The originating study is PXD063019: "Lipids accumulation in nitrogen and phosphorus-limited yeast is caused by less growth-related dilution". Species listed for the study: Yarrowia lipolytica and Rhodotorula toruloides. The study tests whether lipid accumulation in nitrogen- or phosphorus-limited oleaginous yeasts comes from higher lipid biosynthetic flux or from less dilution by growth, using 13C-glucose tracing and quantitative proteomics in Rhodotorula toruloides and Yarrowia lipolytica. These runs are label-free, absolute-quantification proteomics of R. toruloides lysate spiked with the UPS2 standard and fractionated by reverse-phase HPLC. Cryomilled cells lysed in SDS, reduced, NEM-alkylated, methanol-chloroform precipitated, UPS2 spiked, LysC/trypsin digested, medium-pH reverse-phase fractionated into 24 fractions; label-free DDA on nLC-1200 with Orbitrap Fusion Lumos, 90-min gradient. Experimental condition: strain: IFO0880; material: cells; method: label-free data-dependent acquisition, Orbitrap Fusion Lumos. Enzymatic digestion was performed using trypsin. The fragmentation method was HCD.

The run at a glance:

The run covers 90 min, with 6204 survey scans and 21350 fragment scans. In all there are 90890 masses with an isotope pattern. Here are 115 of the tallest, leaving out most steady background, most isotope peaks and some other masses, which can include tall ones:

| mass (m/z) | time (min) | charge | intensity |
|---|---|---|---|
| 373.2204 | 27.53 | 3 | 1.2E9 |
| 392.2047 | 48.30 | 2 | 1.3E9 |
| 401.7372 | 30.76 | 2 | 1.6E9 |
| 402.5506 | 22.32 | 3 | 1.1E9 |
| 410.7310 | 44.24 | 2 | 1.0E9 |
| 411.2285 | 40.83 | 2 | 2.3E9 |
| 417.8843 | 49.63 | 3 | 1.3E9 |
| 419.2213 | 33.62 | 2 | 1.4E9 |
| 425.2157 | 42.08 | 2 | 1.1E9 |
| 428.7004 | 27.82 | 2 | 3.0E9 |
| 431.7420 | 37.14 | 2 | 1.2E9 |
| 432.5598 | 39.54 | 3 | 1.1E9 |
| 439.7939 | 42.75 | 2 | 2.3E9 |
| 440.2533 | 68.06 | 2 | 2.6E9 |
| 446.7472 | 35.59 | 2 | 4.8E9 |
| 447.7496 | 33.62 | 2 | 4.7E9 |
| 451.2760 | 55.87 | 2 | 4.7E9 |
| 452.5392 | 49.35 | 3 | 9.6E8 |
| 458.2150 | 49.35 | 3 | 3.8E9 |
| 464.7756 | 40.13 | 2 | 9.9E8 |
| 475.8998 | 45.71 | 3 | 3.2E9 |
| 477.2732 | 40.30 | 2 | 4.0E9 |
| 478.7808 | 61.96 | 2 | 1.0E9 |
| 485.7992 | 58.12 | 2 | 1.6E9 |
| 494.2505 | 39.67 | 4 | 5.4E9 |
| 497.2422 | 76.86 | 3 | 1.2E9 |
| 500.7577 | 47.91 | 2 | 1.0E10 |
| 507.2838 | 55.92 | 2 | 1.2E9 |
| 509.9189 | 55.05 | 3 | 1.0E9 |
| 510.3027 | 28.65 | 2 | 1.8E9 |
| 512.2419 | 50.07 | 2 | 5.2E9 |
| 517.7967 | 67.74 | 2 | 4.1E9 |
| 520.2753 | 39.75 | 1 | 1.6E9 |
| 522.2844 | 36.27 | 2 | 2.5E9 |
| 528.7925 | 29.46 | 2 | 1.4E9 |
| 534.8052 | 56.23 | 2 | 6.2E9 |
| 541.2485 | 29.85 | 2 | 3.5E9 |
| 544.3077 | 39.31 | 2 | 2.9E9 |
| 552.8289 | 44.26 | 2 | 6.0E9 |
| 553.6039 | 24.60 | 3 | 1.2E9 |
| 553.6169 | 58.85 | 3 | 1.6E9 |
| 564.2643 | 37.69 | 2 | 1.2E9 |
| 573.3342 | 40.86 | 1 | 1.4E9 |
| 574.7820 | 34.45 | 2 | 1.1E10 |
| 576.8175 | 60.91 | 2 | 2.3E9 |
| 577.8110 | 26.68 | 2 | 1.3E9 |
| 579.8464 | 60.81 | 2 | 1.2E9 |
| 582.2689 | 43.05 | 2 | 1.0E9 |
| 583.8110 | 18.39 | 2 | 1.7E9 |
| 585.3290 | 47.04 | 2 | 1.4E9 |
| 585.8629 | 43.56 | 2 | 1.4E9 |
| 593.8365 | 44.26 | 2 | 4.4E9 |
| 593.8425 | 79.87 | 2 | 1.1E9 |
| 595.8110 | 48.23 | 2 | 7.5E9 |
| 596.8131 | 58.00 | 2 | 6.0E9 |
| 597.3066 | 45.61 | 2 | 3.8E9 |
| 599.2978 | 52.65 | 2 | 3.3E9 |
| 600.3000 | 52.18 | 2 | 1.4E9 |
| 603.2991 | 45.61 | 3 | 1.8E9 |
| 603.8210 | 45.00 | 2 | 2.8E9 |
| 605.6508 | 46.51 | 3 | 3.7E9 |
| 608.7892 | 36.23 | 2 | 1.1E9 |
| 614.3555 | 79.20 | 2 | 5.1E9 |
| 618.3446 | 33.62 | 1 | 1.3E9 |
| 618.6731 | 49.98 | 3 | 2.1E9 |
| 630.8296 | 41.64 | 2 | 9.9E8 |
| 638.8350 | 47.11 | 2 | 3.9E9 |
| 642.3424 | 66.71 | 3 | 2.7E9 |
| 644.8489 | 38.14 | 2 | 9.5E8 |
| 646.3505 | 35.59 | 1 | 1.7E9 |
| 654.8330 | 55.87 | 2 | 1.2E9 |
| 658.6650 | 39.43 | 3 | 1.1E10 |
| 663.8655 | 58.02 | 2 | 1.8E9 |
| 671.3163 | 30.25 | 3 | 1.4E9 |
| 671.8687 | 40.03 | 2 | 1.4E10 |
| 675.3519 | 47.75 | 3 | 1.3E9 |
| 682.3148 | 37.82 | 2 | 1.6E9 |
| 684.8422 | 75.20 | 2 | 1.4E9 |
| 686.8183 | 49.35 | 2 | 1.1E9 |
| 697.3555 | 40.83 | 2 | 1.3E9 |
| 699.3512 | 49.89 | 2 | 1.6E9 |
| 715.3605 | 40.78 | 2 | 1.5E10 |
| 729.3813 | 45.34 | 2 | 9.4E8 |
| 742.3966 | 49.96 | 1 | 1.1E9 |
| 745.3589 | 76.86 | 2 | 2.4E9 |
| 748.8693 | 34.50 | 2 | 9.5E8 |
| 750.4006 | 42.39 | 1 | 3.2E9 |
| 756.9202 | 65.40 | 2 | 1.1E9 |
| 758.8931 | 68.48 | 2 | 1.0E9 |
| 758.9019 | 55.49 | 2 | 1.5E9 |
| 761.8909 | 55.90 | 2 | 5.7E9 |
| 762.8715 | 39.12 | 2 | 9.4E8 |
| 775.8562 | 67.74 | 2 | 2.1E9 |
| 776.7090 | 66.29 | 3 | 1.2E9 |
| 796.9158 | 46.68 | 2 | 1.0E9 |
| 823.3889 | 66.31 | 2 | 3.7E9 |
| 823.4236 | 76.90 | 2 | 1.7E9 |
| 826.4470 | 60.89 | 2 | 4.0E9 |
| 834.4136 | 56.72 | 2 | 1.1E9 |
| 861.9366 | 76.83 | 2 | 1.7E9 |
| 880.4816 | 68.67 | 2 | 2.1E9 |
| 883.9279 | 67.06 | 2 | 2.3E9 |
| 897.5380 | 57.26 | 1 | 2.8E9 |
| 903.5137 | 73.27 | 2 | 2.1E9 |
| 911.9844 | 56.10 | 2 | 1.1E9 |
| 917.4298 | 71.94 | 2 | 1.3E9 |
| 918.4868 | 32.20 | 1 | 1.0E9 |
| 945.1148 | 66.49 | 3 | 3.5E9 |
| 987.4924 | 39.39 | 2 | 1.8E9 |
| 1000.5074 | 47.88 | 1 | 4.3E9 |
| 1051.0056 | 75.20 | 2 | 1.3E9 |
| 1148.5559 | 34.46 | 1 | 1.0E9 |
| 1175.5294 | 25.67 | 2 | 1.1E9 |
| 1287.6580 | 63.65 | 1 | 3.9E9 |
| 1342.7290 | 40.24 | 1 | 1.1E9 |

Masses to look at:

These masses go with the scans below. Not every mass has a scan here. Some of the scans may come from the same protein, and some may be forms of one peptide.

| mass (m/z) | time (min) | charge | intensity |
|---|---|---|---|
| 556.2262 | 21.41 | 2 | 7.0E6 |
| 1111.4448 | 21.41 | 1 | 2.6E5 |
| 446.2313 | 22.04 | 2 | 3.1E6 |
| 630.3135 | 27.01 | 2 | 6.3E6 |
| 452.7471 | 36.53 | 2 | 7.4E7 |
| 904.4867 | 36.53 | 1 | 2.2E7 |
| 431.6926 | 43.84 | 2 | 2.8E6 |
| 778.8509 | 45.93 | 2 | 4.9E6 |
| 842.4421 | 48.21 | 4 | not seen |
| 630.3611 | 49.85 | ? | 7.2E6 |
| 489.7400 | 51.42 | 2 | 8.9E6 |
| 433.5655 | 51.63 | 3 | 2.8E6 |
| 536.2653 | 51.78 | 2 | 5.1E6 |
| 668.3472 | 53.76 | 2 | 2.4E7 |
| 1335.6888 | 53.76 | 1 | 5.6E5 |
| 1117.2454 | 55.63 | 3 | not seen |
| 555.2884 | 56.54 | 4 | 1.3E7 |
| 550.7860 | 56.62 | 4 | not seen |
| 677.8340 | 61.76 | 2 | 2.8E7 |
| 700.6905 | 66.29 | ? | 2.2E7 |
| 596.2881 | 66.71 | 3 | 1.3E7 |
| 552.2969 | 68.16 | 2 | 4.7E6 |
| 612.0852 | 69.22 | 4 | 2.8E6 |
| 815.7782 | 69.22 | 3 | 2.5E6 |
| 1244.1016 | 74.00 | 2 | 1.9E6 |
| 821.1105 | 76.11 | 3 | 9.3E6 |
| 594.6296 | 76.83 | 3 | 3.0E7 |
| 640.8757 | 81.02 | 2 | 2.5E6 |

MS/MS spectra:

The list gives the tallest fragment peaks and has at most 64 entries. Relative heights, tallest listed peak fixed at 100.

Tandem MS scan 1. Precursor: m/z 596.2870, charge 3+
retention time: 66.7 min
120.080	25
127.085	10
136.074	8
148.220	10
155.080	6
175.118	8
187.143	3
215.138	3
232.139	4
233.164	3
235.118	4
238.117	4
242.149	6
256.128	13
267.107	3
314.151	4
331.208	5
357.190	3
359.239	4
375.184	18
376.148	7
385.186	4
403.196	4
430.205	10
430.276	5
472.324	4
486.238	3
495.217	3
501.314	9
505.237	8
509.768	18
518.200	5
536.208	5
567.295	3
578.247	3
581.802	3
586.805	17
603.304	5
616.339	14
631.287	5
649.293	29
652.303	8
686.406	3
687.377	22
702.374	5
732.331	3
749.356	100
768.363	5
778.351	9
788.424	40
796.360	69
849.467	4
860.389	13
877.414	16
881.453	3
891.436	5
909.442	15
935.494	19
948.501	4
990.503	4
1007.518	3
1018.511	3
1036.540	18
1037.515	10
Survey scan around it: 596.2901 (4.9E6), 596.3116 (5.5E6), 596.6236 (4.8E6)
Top hit: unidentified

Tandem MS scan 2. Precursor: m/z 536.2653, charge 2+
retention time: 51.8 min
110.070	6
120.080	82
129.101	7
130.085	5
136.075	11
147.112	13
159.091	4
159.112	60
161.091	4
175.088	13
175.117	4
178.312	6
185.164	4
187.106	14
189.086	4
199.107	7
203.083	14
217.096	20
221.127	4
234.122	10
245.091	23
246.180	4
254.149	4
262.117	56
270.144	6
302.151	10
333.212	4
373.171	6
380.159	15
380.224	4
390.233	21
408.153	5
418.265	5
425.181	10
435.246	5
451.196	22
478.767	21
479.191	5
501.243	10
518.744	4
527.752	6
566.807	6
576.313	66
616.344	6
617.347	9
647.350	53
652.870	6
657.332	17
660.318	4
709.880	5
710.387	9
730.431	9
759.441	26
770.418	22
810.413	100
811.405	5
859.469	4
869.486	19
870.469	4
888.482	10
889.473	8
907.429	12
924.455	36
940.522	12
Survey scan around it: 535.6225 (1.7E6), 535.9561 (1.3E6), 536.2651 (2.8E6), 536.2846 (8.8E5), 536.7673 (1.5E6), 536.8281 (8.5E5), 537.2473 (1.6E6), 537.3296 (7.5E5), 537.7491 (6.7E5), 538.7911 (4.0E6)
Top hit: FNYAWGSVK
Match confidence: firm
Identified fragments: immonium F 120.080 | y1-H2O+ 129.101 | y1-NH3+ 130.085 | immonium Y 136.075 | y1+ 147.112 | immonium W 159.091 | y4-NH3++ 187.106 | a2+ 234.122 | b2-NH3+ 245.091 | y2+ 246.180 | b2+ 262.117 | y3+ 333.212 | y4+ 390.233 | b3-NH3+ 408.153 | b3+ 425.181 | b4-NH3+ 479.191 | parent-NH3++ 527.752 | y5+ 576.313 | y6+ 647.350 | y7+ 810.413 | y8-NH3+ 907.429 | y8+ 924.455

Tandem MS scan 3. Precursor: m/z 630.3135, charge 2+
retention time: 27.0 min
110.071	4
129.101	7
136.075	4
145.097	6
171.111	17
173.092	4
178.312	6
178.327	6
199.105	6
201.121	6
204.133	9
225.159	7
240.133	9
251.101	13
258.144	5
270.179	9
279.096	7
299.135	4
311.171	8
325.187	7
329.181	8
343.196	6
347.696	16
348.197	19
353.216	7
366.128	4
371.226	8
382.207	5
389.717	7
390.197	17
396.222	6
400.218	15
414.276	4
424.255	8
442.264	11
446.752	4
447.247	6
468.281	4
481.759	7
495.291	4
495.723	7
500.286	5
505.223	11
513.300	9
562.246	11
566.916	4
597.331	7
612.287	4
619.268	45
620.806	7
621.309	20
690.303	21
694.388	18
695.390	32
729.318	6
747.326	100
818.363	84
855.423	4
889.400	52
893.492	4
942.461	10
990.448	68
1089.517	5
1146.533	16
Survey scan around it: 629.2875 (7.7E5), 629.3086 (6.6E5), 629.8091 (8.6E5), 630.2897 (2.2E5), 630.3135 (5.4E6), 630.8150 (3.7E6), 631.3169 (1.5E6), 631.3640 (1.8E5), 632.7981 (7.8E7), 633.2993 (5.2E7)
Top hit: IGVTAAGAGGN(deam)GEGK
Match confidence: firm
Identified fragments: y1-H2O+ 129.101 | internal-TA-CO 145.097 | b2+ 171.111 | internal-TA 173.092 | internal-VT 201.121 | y2+ 204.133 | internal-GVT-H2O 240.133 | internal-GVT 258.144 | b3+ 270.179 | internal-GVTA 329.181 | internal-VTAA 343.196 | b4-H2O+ 353.216 | b4+ 371.226 | y4+ 390.197 | b5-H2O+ 424.255 | b5+ 442.264 | b6-H2O+ 495.291 | y12++ 495.723 | y5+ 505.223 | b6+ 513.300 | y6+ 562.246 | y7+ 619.268 | parent-H2O++ 621.309 | y8+ 690.303 | y9-H2O+ 729.318 | y9+ 747.326 | y10+ 818.363 | y11+ 889.400 | y12+ 990.448 | y13+ 1089.517 | y14+ 1146.533

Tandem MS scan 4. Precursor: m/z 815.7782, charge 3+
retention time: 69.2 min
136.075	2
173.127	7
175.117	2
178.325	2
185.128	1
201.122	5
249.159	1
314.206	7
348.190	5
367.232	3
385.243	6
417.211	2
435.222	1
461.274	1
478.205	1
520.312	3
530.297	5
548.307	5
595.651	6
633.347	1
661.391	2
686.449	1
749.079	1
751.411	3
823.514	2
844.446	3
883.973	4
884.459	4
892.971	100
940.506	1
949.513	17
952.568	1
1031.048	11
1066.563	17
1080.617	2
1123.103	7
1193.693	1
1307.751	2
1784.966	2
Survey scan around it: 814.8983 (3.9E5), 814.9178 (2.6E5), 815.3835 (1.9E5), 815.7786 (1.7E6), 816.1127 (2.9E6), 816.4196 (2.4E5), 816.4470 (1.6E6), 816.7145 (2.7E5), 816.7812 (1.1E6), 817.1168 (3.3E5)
Top hit: SIIAYIPGEGHNLQEHSVVLIR
Match confidence: firm
Identified fragments: immonium Y 136.075 | a2+ 173.127 | y1+ 175.117 | internal-IA 185.128 | b2+ 201.122 | b3+ 314.206 | internal-IAY 348.190 | b4-H2O+ 367.232 | b4+ 385.243 | internal-IIAY 461.274 | internal-PGEGH 478.205 | a5+ 520.312 | b5-H2O+ 530.297 | b5+ 548.307 | b6+ 661.391 | y6+ 686.449 | y13++ 751.411 | y7+ 823.514 | y15++ 844.446 | y16-H2O++ 883.973 | y16-NH3++ 884.459 | y16++ 892.971 | y17-H2O++ 940.506 | y17++ 949.513 | y8+ 952.568 | y18++ 1031.048 | y19++ 1066.563 | y9+ 1080.617 | y20++ 1123.103 | y10+ 1193.693 | y11+ 1307.751

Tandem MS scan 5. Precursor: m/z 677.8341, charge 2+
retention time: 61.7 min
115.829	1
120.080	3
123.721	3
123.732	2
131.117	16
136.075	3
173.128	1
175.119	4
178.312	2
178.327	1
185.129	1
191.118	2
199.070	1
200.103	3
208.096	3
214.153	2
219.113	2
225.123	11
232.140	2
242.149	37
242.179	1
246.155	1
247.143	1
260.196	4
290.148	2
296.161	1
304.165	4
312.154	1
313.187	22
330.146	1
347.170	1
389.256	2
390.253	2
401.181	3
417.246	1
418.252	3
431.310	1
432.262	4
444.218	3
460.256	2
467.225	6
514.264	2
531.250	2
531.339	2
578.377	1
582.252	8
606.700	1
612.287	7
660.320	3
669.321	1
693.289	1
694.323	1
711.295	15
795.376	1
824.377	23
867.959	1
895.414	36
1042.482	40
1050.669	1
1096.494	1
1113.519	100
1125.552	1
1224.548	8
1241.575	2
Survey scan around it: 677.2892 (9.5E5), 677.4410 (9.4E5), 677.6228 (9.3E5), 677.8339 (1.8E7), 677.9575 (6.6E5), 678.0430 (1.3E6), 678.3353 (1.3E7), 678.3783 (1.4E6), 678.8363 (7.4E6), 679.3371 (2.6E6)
Top hit: LQAFALEDYER
Match confidence: firm
Identified fragments: immonium F 120.080 | immonium Y 136.075 | y1+ 175.119 | internal-AL 185.129 | internal-AF-CO 191.118 | internal-QA 200.103 | a2+ 214.153 | internal-AF 219.113 | b2-NH3+ 225.123 | b2+ 242.149 | internal-AFA 290.148 | b3-NH3+ 296.161 | y2+ 304.165 | b3+ 313.187 | internal-QAF 347.170 | a4+ 432.262 | b4+ 460.256 | y3+ 467.225 | b5-NH3+ 514.264 | y4+ 582.252 | y10-H2O++ 612.287 | parent-NH3++ 669.321 | y5-H2O+ 693.289 | y5+ 711.295 | y6+ 824.377 | y7+ 895.414 | y8+ 1042.482 | y9-NH3+ 1096.494 | y9+ 1113.519 | y10-NH3+ 1224.548 | y10+ 1241.575

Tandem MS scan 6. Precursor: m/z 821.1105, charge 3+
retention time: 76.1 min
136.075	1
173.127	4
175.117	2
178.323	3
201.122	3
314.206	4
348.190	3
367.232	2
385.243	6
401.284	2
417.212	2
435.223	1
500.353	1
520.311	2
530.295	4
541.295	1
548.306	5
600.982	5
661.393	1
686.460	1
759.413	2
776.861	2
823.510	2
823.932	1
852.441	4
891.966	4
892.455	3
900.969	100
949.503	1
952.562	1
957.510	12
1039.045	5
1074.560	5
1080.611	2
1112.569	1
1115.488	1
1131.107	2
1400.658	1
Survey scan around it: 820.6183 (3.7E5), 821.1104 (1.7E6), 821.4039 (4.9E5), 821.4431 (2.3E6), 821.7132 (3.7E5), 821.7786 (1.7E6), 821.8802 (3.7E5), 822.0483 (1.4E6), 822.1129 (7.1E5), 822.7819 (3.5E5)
Compared with scan 4, the neutral mass is about 16.00 Da heavier. The peaks in common include that scan's b4+, b5+, b6+, y1+, y6+, y7+, y8+ and y9+. Shifted by that mass, divided by the ion's charge: that scan's y13++ to 759.413, y15++ to 852.441, y16++ to 900.969, y17++ to 957.510, y18++ to 1039.045.
Top hit: SIIAYIPGEGH(ox)NLQEHSVVLIR
Match confidence: fair
Identified fragments: immonium Y 136.075 | a2+ 173.127 | y1+ 175.117 | b2+ 201.122 | b3+ 314.206 | internal-IAY 348.190 | b4-H2O+ 367.232 | b4+ 385.243 | y3+ 401.284 | y4+ 500.353 | a5+ 520.311 | b5-H2O+ 530.295 | b5+ 548.306 | b6+ 661.393 | y6+ 686.460 | y13++ 759.413 | y7+ 823.510 | y14++ 823.932 | y15++ 852.441 | y16-H2O++ 891.966 | y16-NH3++ 892.455 | y16++ 900.969 | y8+ 952.562 | y17++ 957.510 | y18++ 1039.045 | y19++ 1074.560 | y9+ 1080.611 | y20++ 1131.107

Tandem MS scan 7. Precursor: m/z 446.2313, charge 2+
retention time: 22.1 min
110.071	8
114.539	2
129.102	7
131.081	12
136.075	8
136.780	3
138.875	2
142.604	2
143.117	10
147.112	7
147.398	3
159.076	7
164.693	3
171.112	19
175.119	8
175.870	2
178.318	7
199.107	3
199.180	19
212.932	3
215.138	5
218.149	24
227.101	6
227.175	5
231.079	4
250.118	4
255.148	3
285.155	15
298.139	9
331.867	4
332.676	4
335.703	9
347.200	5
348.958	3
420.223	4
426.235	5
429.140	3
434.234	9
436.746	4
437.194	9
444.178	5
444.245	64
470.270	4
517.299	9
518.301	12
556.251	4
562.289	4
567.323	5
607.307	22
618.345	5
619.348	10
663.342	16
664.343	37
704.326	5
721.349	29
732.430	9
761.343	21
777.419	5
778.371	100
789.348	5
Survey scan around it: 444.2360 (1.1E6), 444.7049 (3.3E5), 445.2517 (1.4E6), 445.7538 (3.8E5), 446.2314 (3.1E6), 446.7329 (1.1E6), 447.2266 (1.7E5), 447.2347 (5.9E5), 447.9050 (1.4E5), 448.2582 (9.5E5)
Top hit: LGNYPEAK
Match confidence: firm
Identified fragments: y1-H2O+ 129.102 | immonium Y 136.075 | a2+ 143.117 | y1+ 147.112 | b2+ 171.112 | internal-PE-CO 199.107 | y2+ 218.149 | internal-PE 227.101 | b3+ 285.155 | internal-PEA 298.139 | y4-H2O+ 426.235 | y4+ 444.245 | y5+ 607.307 | y6-NH3+ 704.326 | y6+ 721.349 | y7-NH3+ 761.343 | y7+ 778.371

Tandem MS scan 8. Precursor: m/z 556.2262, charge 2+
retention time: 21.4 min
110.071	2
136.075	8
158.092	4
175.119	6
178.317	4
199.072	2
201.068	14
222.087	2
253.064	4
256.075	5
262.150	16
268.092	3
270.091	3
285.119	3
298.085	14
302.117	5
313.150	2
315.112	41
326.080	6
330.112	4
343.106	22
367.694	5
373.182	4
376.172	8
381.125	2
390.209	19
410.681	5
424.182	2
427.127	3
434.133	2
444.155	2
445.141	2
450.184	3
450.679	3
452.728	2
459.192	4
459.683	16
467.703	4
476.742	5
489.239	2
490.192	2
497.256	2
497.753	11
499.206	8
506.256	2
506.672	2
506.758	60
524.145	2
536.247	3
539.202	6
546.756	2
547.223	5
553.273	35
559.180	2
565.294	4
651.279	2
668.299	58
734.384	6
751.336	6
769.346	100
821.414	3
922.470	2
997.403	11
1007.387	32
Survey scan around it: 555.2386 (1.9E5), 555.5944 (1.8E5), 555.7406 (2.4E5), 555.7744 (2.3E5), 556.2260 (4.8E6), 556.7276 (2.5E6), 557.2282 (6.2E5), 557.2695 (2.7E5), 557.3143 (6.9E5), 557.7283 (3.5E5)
Top hit: NC(nem)TDYQSR
Match confidence: firm
Identified fragments: immonium Y 136.075 | y1-NH3+ 158.092 | y1+ 175.119 | y2+ 262.150 | internal-C(nem)T-CO 302.117 | a2+ 315.112 | b2-NH3+ 326.080 | internal-C(nem)T 330.112 | b2+ 343.106 | y3-NH3+ 373.182 | y6-H2O++ 376.172 | y3+ 390.209 | b3-NH3+ 427.127 | b3+ 444.155 | internal-C(nem)TD 445.141 | y7++ 499.206 | y4-NH3+ 536.247 | parent-H2O++ 547.223 | y4+ 553.273 | b4+ 559.180 | y5-NH3+ 651.279 | y5+ 668.299 | y6-H2O+ 751.336 | y6+ 769.346 | y7+ 997.403

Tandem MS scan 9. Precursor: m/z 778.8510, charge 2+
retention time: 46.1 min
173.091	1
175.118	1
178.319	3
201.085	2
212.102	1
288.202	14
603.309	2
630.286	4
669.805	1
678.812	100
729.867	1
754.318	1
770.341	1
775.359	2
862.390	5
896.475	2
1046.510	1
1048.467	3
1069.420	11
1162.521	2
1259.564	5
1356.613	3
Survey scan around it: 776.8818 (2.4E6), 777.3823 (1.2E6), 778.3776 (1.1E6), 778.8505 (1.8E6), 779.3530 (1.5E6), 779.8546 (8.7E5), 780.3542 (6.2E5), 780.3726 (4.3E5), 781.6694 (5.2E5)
Top hit: AEPPNWSGDEADLR
Match confidence: firm
Identified fragments: a2+ 173.091 | y1+ 175.118 | b2+ 201.085 | internal-PN 212.102 | y2+ 288.202 | y5+ 603.309 | y11++ 630.286 | y12-H2O++ 669.805 | y12++ 678.812 | parent-NH3++ 770.341 | y7+ 775.359 | y8+ 862.390 | y9+ 1048.467 | y10+ 1162.521 | y11+ 1259.564 | y12+ 1356.613

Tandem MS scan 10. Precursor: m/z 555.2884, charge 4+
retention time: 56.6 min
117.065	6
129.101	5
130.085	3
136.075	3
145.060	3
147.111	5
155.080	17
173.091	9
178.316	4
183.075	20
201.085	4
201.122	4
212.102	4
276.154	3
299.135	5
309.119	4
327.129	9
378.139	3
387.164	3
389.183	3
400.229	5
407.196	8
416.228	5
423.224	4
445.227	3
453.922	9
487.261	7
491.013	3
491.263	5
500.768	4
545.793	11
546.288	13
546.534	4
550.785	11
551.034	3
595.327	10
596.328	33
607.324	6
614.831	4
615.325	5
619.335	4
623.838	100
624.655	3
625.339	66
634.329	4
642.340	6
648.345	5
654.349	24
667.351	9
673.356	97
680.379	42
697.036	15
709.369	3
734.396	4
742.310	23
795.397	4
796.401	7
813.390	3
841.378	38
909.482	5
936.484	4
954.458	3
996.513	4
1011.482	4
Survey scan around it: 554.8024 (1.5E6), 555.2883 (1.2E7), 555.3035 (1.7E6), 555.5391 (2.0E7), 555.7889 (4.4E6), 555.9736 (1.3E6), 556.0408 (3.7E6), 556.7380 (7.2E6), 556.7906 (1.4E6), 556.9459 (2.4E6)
Top hit: EAGSSGRDVLGVFRVHQFEK
Match confidence: firm
Identified fragments: internal-GS-CO 117.065 | y1-H2O+ 129.101 | y1-NH3+ 130.085 | internal-GS 145.060 | y1+ 147.111 | a2+ 173.091 | b2-H2O+ 183.075 | b2+ 201.085 | y2+ 276.154 | b4-H2O+ 327.129 | y10+++ 416.228 | y3+ 423.224 | y11+++ 453.922 | y17++++ 491.013 | y17++++ isotope 491.263 | y8++ 545.793 | parent-H2O++++ 550.785 | parent-NH3++++ 551.034 | y9++ 595.327 | y15+++ 596.328 | y10-H2O++ 614.831 | y10-NH3++ 615.325 | y10++ 623.838 | y16+++ 625.339 | y17+++ 654.349 | y18+++ 673.356 | y11++ 680.379 | y19+++ 697.036 | b8-H2O+ 742.310 | b9-H2O+ 841.378 | b10-H2O+ 954.458 | b11-H2O+ 1011.482

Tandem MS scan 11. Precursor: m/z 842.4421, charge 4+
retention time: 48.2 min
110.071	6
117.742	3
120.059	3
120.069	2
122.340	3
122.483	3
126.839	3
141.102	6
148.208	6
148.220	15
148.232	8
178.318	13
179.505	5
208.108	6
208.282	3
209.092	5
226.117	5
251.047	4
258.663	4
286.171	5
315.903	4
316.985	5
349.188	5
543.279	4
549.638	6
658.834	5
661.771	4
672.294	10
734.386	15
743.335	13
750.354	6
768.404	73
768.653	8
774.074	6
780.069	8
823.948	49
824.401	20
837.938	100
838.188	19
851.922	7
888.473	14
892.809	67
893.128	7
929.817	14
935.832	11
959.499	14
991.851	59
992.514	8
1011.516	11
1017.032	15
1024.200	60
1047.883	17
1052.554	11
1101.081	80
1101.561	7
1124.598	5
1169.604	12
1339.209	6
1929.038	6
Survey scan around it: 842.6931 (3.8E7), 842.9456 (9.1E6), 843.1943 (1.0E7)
Top hit: QPAPPAEPLQHPAGSIEPPATRPVQTPTQPTR
Match confidence: good
Identified fragments: immonium H 110.071 | b2-H2O+ 208.108 | b2-NH3+ 209.092 | b2+ 226.117 | y15+++ 549.638 | b13-H2O++ 658.834 | y21+++ 734.386 | y29++++ 768.404 | y29++++ isotope 768.653 | y22+++ 780.069 | y15++ 823.948 | parent-H2O++++ 837.938 | parent-NH3++++ 838.188 | b17-H2O++ 851.922 | y16++ 888.473 | y25+++ 892.809 | y26+++ 935.832 | y27+++ 959.499 | y28+++ 991.851 | b10-H2O+ 1011.516 | y19++ 1017.032 | y29+++ 1024.200 | y30+++ 1047.883 | y20++ 1052.554 | y21++ 1101.081 | y10+ 1124.598 | y22++ 1169.604

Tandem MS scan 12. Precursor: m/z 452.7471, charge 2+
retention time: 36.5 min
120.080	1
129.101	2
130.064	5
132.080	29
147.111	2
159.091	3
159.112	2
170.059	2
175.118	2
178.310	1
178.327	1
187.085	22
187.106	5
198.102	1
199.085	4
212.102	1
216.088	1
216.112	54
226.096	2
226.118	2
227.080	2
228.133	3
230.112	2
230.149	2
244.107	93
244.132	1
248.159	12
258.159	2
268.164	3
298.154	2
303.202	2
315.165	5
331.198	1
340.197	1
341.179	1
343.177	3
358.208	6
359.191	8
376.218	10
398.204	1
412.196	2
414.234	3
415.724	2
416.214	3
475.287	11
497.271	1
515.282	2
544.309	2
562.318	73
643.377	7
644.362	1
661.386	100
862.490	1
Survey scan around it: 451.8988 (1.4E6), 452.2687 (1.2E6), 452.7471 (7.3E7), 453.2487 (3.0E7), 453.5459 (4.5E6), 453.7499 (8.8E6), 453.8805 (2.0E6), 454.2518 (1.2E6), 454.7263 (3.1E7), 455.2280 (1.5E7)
Top hit: GWVSVQTK
Match confidence: firm
Identified fragments: y1-H2O+ 129.101 | y1+ 147.111 | immonium W 159.091 | internal-VS-CO 159.112 | internal-VS 187.106 | internal-QT-H2O 212.102 | a2+ 216.112 | b2-H2O+ 226.096 | internal-VQ 228.133 | internal-QT 230.112 | y2-H2O+ 230.149 | b2+ 244.107 | y2+ 248.159 | internal-SVQ 315.165 | y6++ 331.198 | b3+ 343.177 | y3-H2O+ 358.208 | y3-NH3+ 359.191 | y3+ 376.218 | b4-H2O+ 412.196 | internal-VSVQ 414.234 | y7-NH3++ 415.724 | internal-SVQT 416.214 | y4+ 475.287 | y5-H2O+ 544.309 | y5+ 562.318 | y6-H2O+ 643.377 | y6-NH3+ 644.362 | y6+ 661.386

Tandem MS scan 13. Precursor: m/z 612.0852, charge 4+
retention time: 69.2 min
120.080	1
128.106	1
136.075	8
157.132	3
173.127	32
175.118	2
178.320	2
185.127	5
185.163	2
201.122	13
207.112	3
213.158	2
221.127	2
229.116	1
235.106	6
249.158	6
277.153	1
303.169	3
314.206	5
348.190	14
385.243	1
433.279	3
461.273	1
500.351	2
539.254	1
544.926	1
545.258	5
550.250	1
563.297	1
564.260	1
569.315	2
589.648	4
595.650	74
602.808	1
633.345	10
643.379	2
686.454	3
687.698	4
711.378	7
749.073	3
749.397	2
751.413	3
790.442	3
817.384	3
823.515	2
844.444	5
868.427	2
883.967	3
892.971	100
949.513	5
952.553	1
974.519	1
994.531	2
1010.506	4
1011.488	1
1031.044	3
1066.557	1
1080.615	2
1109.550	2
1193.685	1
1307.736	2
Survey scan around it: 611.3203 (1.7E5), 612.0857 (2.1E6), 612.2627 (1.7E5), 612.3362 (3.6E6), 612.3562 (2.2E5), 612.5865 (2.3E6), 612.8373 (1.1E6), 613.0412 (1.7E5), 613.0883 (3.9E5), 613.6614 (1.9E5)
Same neutral mass as scan 4, in a different charge state and at about the same time. Shared peaks include scan 4's y10+, y11+, y13++, y15++, y16++, y17++, y18++ and y19++.
Top hit: SIIAYIPGEGHNLQEHSVVLIR
Match confidence: firm
Identified fragments: immonium Y 136.075 | internal-IA-CO 157.132 | a2+ 173.127 | y1+ 175.118 | internal-IA 185.127 | internal-VL-CO 185.163 | b2+ 201.122 | internal-AY-CO 207.112 | internal-VL 213.158 | internal-AY 235.106 | internal-YI-CO 249.158 | internal-YI 277.153 | b3+ 314.206 | internal-IAY 348.190 | b4+ 385.243 | internal-IIAY 461.273 | y4+ 500.351 | y15+++ 563.297 | y16+++ 595.650 | y17+++ 633.345 | b6-H2O+ 643.379 | y6+ 686.454 | y18+++ 687.698 | y19+++ 711.378 | y20+++ 749.073 | y13++ 751.413 | y7+ 823.515 | y15++ 844.444 | y16-H2O++ 883.967 | y16++ 892.971 | y17++ 949.513 | y8+ 952.553 | y18++ 1031.044 | y19++ 1066.557 | y9+ 1080.615 | y10+ 1193.685 | y11+ 1307.736

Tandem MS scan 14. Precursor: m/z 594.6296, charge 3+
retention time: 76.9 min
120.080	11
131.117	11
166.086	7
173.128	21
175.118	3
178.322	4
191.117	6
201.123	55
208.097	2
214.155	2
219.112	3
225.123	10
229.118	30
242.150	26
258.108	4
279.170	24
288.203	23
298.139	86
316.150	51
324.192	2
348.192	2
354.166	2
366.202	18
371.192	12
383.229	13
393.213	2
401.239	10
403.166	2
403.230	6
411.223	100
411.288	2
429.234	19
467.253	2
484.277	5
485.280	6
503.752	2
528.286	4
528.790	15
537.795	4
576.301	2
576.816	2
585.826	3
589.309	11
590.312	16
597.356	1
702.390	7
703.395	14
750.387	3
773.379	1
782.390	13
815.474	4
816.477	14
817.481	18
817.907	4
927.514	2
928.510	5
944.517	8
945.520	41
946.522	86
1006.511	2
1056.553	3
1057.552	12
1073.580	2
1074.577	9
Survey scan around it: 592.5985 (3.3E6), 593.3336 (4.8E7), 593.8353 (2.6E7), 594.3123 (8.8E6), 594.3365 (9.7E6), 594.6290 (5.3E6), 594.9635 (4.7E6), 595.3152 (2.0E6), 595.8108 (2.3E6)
Top hit: none found

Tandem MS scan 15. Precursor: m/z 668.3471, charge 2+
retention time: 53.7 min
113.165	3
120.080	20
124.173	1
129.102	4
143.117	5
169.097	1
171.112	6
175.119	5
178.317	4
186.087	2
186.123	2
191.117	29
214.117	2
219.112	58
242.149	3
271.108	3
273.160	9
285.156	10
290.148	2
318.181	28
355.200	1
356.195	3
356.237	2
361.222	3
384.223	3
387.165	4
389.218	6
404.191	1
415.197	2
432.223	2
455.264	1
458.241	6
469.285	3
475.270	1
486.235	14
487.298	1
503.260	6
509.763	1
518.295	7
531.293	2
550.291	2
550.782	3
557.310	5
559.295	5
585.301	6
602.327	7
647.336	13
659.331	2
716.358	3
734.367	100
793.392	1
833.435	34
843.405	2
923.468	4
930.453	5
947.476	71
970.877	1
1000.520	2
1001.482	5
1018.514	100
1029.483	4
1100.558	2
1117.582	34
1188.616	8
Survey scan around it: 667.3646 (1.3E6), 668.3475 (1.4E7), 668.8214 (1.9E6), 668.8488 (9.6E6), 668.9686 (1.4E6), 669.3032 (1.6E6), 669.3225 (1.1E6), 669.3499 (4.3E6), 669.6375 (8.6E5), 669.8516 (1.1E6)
Top hit: FAVANVSEETLR
Match confidence: firm
Identified fragments: immonium F 120.080 | internal-AV-CO 143.117 | internal-AV 171.112 | y1+ 175.119 | internal-AN 186.087 | internal-NV-CO 186.123 | a2+ 191.117 | internal-NV 214.117 | b2+ 219.112 | internal-AVA 242.149 | internal-VAN 285.156 | b3+ 318.181 | a4+ 361.222 | internal-VANV 384.223 | b4+ 389.218 | b5-NH3+ 486.235 | b5+ 503.260 | y9++ 509.763 | y4+ 518.295 | y10-H2O++ 550.291 | y10-NH3++ 550.782 | y10++ 559.295 | b6-NH3+ 585.301 | b6+ 602.327 | y5+ 647.336 | y6-H2O+ 716.358 | y6+ 734.367 | y7+ 833.435 | y8-NH3+ 930.453 | y8+ 947.476 | y9-NH3+ 1001.482 | y9+ 1018.514 | y10-NH3+ 1100.558 | y10+ 1117.582 | y11+ 1188.616

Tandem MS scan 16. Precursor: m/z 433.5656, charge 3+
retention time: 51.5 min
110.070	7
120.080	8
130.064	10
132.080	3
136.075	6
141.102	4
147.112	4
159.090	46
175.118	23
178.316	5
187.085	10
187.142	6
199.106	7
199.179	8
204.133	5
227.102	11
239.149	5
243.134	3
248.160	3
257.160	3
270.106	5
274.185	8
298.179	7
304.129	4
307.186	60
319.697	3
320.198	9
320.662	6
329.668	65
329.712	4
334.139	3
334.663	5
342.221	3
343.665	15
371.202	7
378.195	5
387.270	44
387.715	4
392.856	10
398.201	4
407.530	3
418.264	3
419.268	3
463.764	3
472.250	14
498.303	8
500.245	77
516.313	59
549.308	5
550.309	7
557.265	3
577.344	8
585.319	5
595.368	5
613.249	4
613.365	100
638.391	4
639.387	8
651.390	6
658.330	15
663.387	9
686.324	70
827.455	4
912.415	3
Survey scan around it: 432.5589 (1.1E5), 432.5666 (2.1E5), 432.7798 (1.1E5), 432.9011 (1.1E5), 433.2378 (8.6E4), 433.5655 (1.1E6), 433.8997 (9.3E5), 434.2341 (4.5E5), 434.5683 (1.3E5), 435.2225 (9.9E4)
Top hit: VRDEWPELVR
Match confidence: firm
Identified fragments: b2-NH3++ 120.080 | immonium W 159.090 | y1+ 175.118 | internal-PE-CO 199.106 | internal-PE 227.102 | b2-NH3+ 239.149 | internal-EL 243.134 | y2-NH3+ 257.160 | y2+ 274.185 | y5-H2O++ 298.179 | y5++ 307.186 | b5-H2O++ 334.663 | b5++ 343.665 | b3+ 371.202 | y3+ 387.270 | a4+ 472.250 | y4-H2O+ 498.303 | b4+ 500.245 | y4+ 516.313 | y5+ 613.365 | a5+ 658.330 | b5+ 686.324 | b7+ 912.415

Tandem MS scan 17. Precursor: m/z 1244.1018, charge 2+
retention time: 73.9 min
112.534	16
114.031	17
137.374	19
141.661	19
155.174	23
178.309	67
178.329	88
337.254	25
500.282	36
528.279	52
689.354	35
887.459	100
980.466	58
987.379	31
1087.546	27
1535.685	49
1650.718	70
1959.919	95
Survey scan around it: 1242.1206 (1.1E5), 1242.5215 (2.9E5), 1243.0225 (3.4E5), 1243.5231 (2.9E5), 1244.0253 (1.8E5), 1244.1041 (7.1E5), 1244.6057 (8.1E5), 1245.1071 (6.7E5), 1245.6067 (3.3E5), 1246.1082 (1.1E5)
Top hit: GQTQLPLVDFGEDAEPTPSATASR
Match confidence: good
Identified fragments: a5+ 500.282 | b5+ 528.279 | y7+ 689.354 | y9+ 887.459 | y19++ 980.466 | y11+ 1087.546 | y15+ 1535.685 | y16+ 1650.718 | y19+ 1959.919

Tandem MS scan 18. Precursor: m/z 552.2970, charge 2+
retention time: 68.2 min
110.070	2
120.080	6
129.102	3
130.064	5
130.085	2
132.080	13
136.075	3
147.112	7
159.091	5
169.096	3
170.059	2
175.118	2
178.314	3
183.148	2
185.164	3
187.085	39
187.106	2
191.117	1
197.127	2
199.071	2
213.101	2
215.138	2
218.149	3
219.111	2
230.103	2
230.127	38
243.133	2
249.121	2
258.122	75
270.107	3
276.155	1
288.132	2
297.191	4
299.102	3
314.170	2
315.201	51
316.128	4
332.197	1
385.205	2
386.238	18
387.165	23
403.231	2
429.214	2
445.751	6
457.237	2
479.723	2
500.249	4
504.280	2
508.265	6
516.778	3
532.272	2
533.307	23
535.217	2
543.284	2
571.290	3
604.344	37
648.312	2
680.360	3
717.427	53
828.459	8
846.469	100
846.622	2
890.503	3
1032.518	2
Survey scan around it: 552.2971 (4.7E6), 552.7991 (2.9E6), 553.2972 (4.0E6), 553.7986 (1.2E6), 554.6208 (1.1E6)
Top hit: AWELAFAPAK
Match confidence: firm
Identified fragments: immonium F 120.080 | y1-H2O+ 129.102 | y1-NH3+ 130.085 | y1+ 147.112 | immonium W 159.091 | internal-AP 169.096 | internal-AF-CO 191.117 | internal-EL-CO 215.138 | y2+ 218.149 | internal-AF 219.111 | a2+ 230.127 | internal-EL 243.133 | b2+ 258.122 | internal-WE-CO 288.132 | y3-H2O+ 297.191 | internal-ELA 314.170 | y3+ 315.201 | internal-WE 316.128 | internal-LAF 332.197 | y4+ 386.238 | b3+ 387.165 | internal-LAFA 403.231 | internal-WEL 429.214 | b4+ 500.249 | y9-NH3++ 508.265 | y9++ 516.778 | y5+ 533.307 | b5+ 571.290 | y6+ 604.344 | y7+ 717.427 | y8-H2O+ 828.459 | y8+ 846.469

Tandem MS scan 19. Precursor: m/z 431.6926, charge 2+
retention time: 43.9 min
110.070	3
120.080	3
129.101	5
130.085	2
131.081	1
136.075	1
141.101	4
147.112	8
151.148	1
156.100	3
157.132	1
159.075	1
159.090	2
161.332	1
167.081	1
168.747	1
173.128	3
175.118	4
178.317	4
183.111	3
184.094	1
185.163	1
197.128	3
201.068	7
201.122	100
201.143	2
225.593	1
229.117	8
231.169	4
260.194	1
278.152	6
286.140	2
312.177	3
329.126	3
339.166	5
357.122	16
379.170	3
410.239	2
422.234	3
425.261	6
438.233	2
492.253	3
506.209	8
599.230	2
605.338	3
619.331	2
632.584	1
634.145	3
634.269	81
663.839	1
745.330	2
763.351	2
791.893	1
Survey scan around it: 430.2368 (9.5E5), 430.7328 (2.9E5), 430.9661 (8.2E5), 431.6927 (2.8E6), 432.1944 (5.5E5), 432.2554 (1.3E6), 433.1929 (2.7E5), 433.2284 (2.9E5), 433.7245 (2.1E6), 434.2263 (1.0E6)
Top hit: DIGAC(nem)MK
Match confidence: good
Identified fragments: y1-H2O+ 129.101 | y1-NH3+ 130.085 | y1+ 147.112 | a2+ 201.122 | b2+ 229.117 | y2+ 278.152 | b3+ 286.140 | b4-H2O+ 339.166 | internal-GAC(nem) 357.122 | y3+ 506.209 | y5+ 634.269

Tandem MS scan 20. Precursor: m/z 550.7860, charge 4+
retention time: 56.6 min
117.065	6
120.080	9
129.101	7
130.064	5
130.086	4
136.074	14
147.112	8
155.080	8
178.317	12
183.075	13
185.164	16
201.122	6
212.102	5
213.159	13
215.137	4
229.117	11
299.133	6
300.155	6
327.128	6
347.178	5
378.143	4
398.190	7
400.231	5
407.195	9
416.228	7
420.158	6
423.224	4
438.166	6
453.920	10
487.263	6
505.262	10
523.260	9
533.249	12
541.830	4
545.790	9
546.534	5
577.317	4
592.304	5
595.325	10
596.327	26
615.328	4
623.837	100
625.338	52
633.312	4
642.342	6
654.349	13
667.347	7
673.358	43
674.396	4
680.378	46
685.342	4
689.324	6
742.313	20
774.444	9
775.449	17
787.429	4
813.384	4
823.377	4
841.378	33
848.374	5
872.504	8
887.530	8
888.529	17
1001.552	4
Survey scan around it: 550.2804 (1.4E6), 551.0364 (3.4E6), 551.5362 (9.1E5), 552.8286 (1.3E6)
Compared with scan 10, the neutral mass is about 18.01 Da lighter. The peaks in common include scan 10's y10++, y10+++, y11++, y11+++, y15+++, y16+++, y17+++ and y18+++. Moved by the same mass: that scan's b2+ to 183.075.
Top hit: (pyro)-EAGSSGRDVLGVFRVHQFEK
Match confidence: tentative
Identified fragments: immonium F 120.080 | y1-H2O+ 129.101 | y1-NH3+ 130.086 | y1+ 147.112 | a2+ 155.080 | b2+ 183.075 | internal-VL-CO 185.164 | a3+ 212.102 | internal-VL 213.159 | a4+ 299.133 | b4+ 327.128 | y10+++ 416.228 | y3+ 423.224 | y11+++ 453.920 | y8++ 545.790 | parent-NH3++++ 546.534 | y14+++ 577.317 | y9++ 595.325 | y15+++ 596.327 | y10-NH3++ 615.328 | y10++ 623.837 | y16+++ 625.338 | y17+++ 654.349 | y18+++ 673.358 | y11++ 680.378 | b19+++ 685.342 | b8+ 742.313 | y13++ 787.429 | a9+ 813.384 | b9-H2O+ 823.377 | b9+ 841.378

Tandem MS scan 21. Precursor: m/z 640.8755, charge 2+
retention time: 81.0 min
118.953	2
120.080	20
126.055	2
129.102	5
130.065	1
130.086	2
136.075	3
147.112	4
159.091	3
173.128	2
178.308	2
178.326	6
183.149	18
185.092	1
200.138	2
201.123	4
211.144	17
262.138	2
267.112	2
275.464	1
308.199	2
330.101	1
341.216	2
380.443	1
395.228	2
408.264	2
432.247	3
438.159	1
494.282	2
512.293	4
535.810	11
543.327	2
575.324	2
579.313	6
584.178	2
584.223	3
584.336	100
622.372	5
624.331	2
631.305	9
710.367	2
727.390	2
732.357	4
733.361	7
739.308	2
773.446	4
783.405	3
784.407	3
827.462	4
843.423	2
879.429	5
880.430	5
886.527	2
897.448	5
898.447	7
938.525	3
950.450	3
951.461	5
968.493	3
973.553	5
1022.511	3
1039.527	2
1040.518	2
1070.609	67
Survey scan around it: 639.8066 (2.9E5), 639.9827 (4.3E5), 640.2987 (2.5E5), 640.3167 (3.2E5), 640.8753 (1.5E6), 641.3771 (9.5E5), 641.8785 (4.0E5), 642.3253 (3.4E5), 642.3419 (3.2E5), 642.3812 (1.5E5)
Top hit: LPPSLEALLAEK
Match confidence: firm
Identified fragments: y1-H2O+ 129.102 | y1-NH3+ 130.086 | y1+ 147.112 | internal-SL-CO 173.128 | a2+ 183.149 | internal-PS 185.092 | internal-SL 201.123 | b2+ 211.144 | b3+ 308.199 | b4+ 395.228 | y10++ 535.810 | y11-H2O++ 575.324 | y11++ 584.336 | y7+ 773.446 | y8+ 886.527 | y9+ 973.553 | y10+ 1070.609

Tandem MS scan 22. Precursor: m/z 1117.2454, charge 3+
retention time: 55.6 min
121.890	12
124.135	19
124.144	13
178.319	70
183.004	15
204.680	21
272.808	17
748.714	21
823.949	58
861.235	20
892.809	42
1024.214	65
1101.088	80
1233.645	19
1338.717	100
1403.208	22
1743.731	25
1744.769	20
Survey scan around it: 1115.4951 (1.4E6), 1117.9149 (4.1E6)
Top hit: (pyro)-QPAPPAEPLQHPAGSIEPPATRPVQTPTQPTR
Match confidence: tentative
Identified fragments: y15++ 823.949 | y21++ 1101.088 | y23++ 1233.645 | y25++ 1338.717

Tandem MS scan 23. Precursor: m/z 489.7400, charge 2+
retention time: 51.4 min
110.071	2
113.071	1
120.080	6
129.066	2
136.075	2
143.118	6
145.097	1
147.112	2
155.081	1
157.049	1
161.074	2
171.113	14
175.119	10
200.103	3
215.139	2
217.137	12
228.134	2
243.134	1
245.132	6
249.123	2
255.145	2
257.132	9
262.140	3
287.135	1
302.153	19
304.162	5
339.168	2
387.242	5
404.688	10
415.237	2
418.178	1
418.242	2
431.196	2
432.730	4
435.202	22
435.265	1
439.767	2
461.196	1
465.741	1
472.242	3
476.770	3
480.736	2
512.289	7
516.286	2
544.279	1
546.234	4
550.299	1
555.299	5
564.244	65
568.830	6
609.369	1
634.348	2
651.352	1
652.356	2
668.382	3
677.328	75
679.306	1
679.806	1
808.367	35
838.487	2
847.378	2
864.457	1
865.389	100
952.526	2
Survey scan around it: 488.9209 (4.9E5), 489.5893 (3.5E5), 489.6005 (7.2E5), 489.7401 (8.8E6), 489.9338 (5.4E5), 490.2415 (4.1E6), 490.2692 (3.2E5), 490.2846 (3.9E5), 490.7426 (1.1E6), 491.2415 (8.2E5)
Top hit: LGMLEMER
Match confidence: firm
Identified fragments: a2+ 143.118 | b2+ 171.113 | y1+ 175.119 | internal-LE-CO 215.139 | internal-ML-CO 217.137 | internal-LE 243.134 | internal-ML 245.132 | y2-NH3+ 287.135 | b3+ 302.153 | y2+ 304.162 | y5++ 339.168 | a4+ 387.242 | y6++ 404.688 | b4+ 415.237 | y3-NH3+ 418.178 | internal-GMLE 431.196 | y3+ 435.202 | parent-H2O++ 480.736 | a5+ 516.286 | b5+ 544.279 | y4-H2O+ 546.234 | y4+ 564.244 | y5+ 677.328 | y6+ 808.367 | y7-H2O+ 847.378 | y7+ 865.389
Apparently also in the isolation window: AGAMLANGLIHSGVR, 3+, precursor 489.60. Ions: b2+ 129.066 | b3+ 200.103 | y4+ 418.242 | y5+ 555.299 | y6+ 668.382 | y8+ 838.487 | y9+ 952.526

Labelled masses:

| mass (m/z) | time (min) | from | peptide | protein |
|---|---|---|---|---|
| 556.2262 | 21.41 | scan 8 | NC(nem)TDYQSR | serine--tRNA ligase (A0A061B197) |
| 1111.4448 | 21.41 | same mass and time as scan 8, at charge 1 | NC(nem)TDYQSR | serine--tRNA ligase (A0A061B197) |
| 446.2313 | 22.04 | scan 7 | LGNYPEAK | Mitochondrial fission 1 protein (A0A2T0AGP8) |
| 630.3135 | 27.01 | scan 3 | IGVTAAGAGGN(deam)GEGK | Exocyst complex component Sec8 (A0A0K3CDX6) |
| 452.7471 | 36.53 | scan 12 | GWVSVQTK | Mitochondrial fission 1 protein (A0A2T0AGP8) |
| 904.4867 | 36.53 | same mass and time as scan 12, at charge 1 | GWVSVQTK | Mitochondrial fission 1 protein (A0A2T0AGP8) |
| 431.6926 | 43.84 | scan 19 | DIGAC(nem)MK | serine--tRNA ligase (A0A061B197) |
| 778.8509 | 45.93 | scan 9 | AEPPNWSGDEADLR | BY PROTMAP: gi|472585147|gb|EMS22713.1| protein of gelsolin famlily [Rhodosporidium toruloides NP11] gi|647400088|emb|CDR45193.1| RHTO0S10e06546g1_1 [Rhodosporidium toruloides] (A0A0K3CFR5) |
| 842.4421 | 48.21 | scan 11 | QPAPPAEPLQHPAGSIEPPATRPVQTPTQPTR | BY PROTMAP: gi|472585147|gb|EMS22713.1| protein of gelsolin famlily [Rhodosporidium toruloides NP11] gi|647400088|emb|CDR45193.1| RHTO0S10e06546g1_1 [Rhodosporidium toruloides] (A0A0K3CFR5) |
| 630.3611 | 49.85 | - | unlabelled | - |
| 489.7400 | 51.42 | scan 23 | LGMLEMER | serine--tRNA ligase (A0A061B197) |
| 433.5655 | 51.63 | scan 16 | VRDEWPELVR | Exocyst complex component Sec8 (A0A0K3CDX6) |
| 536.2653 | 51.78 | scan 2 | FNYAWGSVK | Mitochondrial fission 1 protein (A0A2T0AGP8) |
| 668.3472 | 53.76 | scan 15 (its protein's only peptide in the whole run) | FAVANVSEETLR | Aspartate aminotransferase (A0A511KNP1) (rests on one peptide) |
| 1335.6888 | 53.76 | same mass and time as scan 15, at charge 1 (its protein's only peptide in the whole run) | FAVANVSEETLR | Aspartate aminotransferase (A0A511KNP1) (rests on one peptide) |
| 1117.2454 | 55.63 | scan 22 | (pyro)-QPAPPAEPLQHPAGSIEPPATRPVQTPTQPTR (uncertain) | BY PROTMAP: gi|472585147|gb|EMS22713.1| protein of gelsolin famlily [Rhodosporidium toruloides NP11] gi|647400088|emb|CDR45193.1| RHTO0S10e06546g1_1 [Rhodosporidium toruloides] (A0A0K3CFR5), if the peptide is right |
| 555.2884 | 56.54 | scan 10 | EAGSSGRDVLGVFRVHQFEK | serine--tRNA ligase (A0A061B197) |
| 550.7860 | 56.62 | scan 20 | (pyro)-EAGSSGRDVLGVFRVHQFEK (uncertain) | serine--tRNA ligase (A0A061B197), if the peptide is right |
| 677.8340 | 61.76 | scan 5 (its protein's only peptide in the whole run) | LQAFALEDYER | Glycosyl transferase (A0A0K3CF00) (rests on one peptide) |
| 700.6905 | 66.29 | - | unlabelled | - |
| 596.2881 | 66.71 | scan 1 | unlabelled | - |
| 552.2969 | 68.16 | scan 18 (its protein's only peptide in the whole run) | AWELAFAPAK | ER membrane protein complex subunit 4 (A0A0K3CB39) (rests on one peptide) |
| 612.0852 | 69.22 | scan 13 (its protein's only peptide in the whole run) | SIIAYIPGEGHNLQEHSVVLIR | BY PROTMAP: gi|342320993|gb|EGU12931.1| Shy11 [Rhodotorula glutinis ATCC 204091] (A0A0K3CB94) (rests on one peptide) |
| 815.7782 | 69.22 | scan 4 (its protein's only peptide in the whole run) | SIIAYIPGEGHNLQEHSVVLIR | BY PROTMAP: gi|342320993|gb|EGU12931.1| Shy11 [Rhodotorula glutinis ATCC 204091] (A0A0K3CB94) (rests on one peptide) |
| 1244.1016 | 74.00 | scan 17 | GQTQLPLVDFGEDAEPTPSATASR | Exocyst complex component Sec8 (A0A0K3CDX6) |
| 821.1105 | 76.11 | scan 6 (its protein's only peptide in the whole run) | SIIAYIPGEGH(ox)NLQEHSVVLIR (uncertain) | BY PROTMAP: gi|342320993|gb|EGU12931.1| Shy11 [Rhodotorula glutinis ATCC 204091] (A0A0K3CB94), if the peptide is right (rests on one peptide) |
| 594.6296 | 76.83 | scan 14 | unlabelled | - |
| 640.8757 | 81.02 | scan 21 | LPPSLEALLAEK | Exocyst complex component Sec8 (A0A0K3CDX6) |

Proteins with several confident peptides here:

- Scans 2, 7 and 12: 3 peptides of Mitochondrial fission 1 protein (AAT19DRAFT_12590, A0A2T0AGP8). These scans cover residues 62-78 and 117-124 of its 182 residues.
- Scans 3, 16, 17 and 21: 4 peptides of Exocyst complex component Sec8 (FGENESH: predicted gene_5.534, A0A0K3CDX6). These scans cover residues 83-97, 260-269, 423-434 and 504-527 of its 1472 residues.
- Scans 8, 10, 19 and 23: 4 peptides of serine--tRNA ligase (RHTO0S_05e07316g, A0A061B197). These scans cover residues 63-69, 176-183, 298-317 and 389-396 of its 477 residues. Scan 20 may belong here too.
- Scans 9 and 11: 2 peptides of BY PROTMAP: gi|472585147|gb|EMS22713.1| protein of gelsolin famlily [Rhodosporidium toruloides NP11] gi|647400088|emb|CDR45193.1| RHTO0S10e06546g1_1 [Rhodosporidium toruloides] (FGENESH: predicted gene_6.133, A0A0K3CFR5). These scans cover residues 635-666 and 762-775 of its 1070 residues. Scan 22 may belong here too.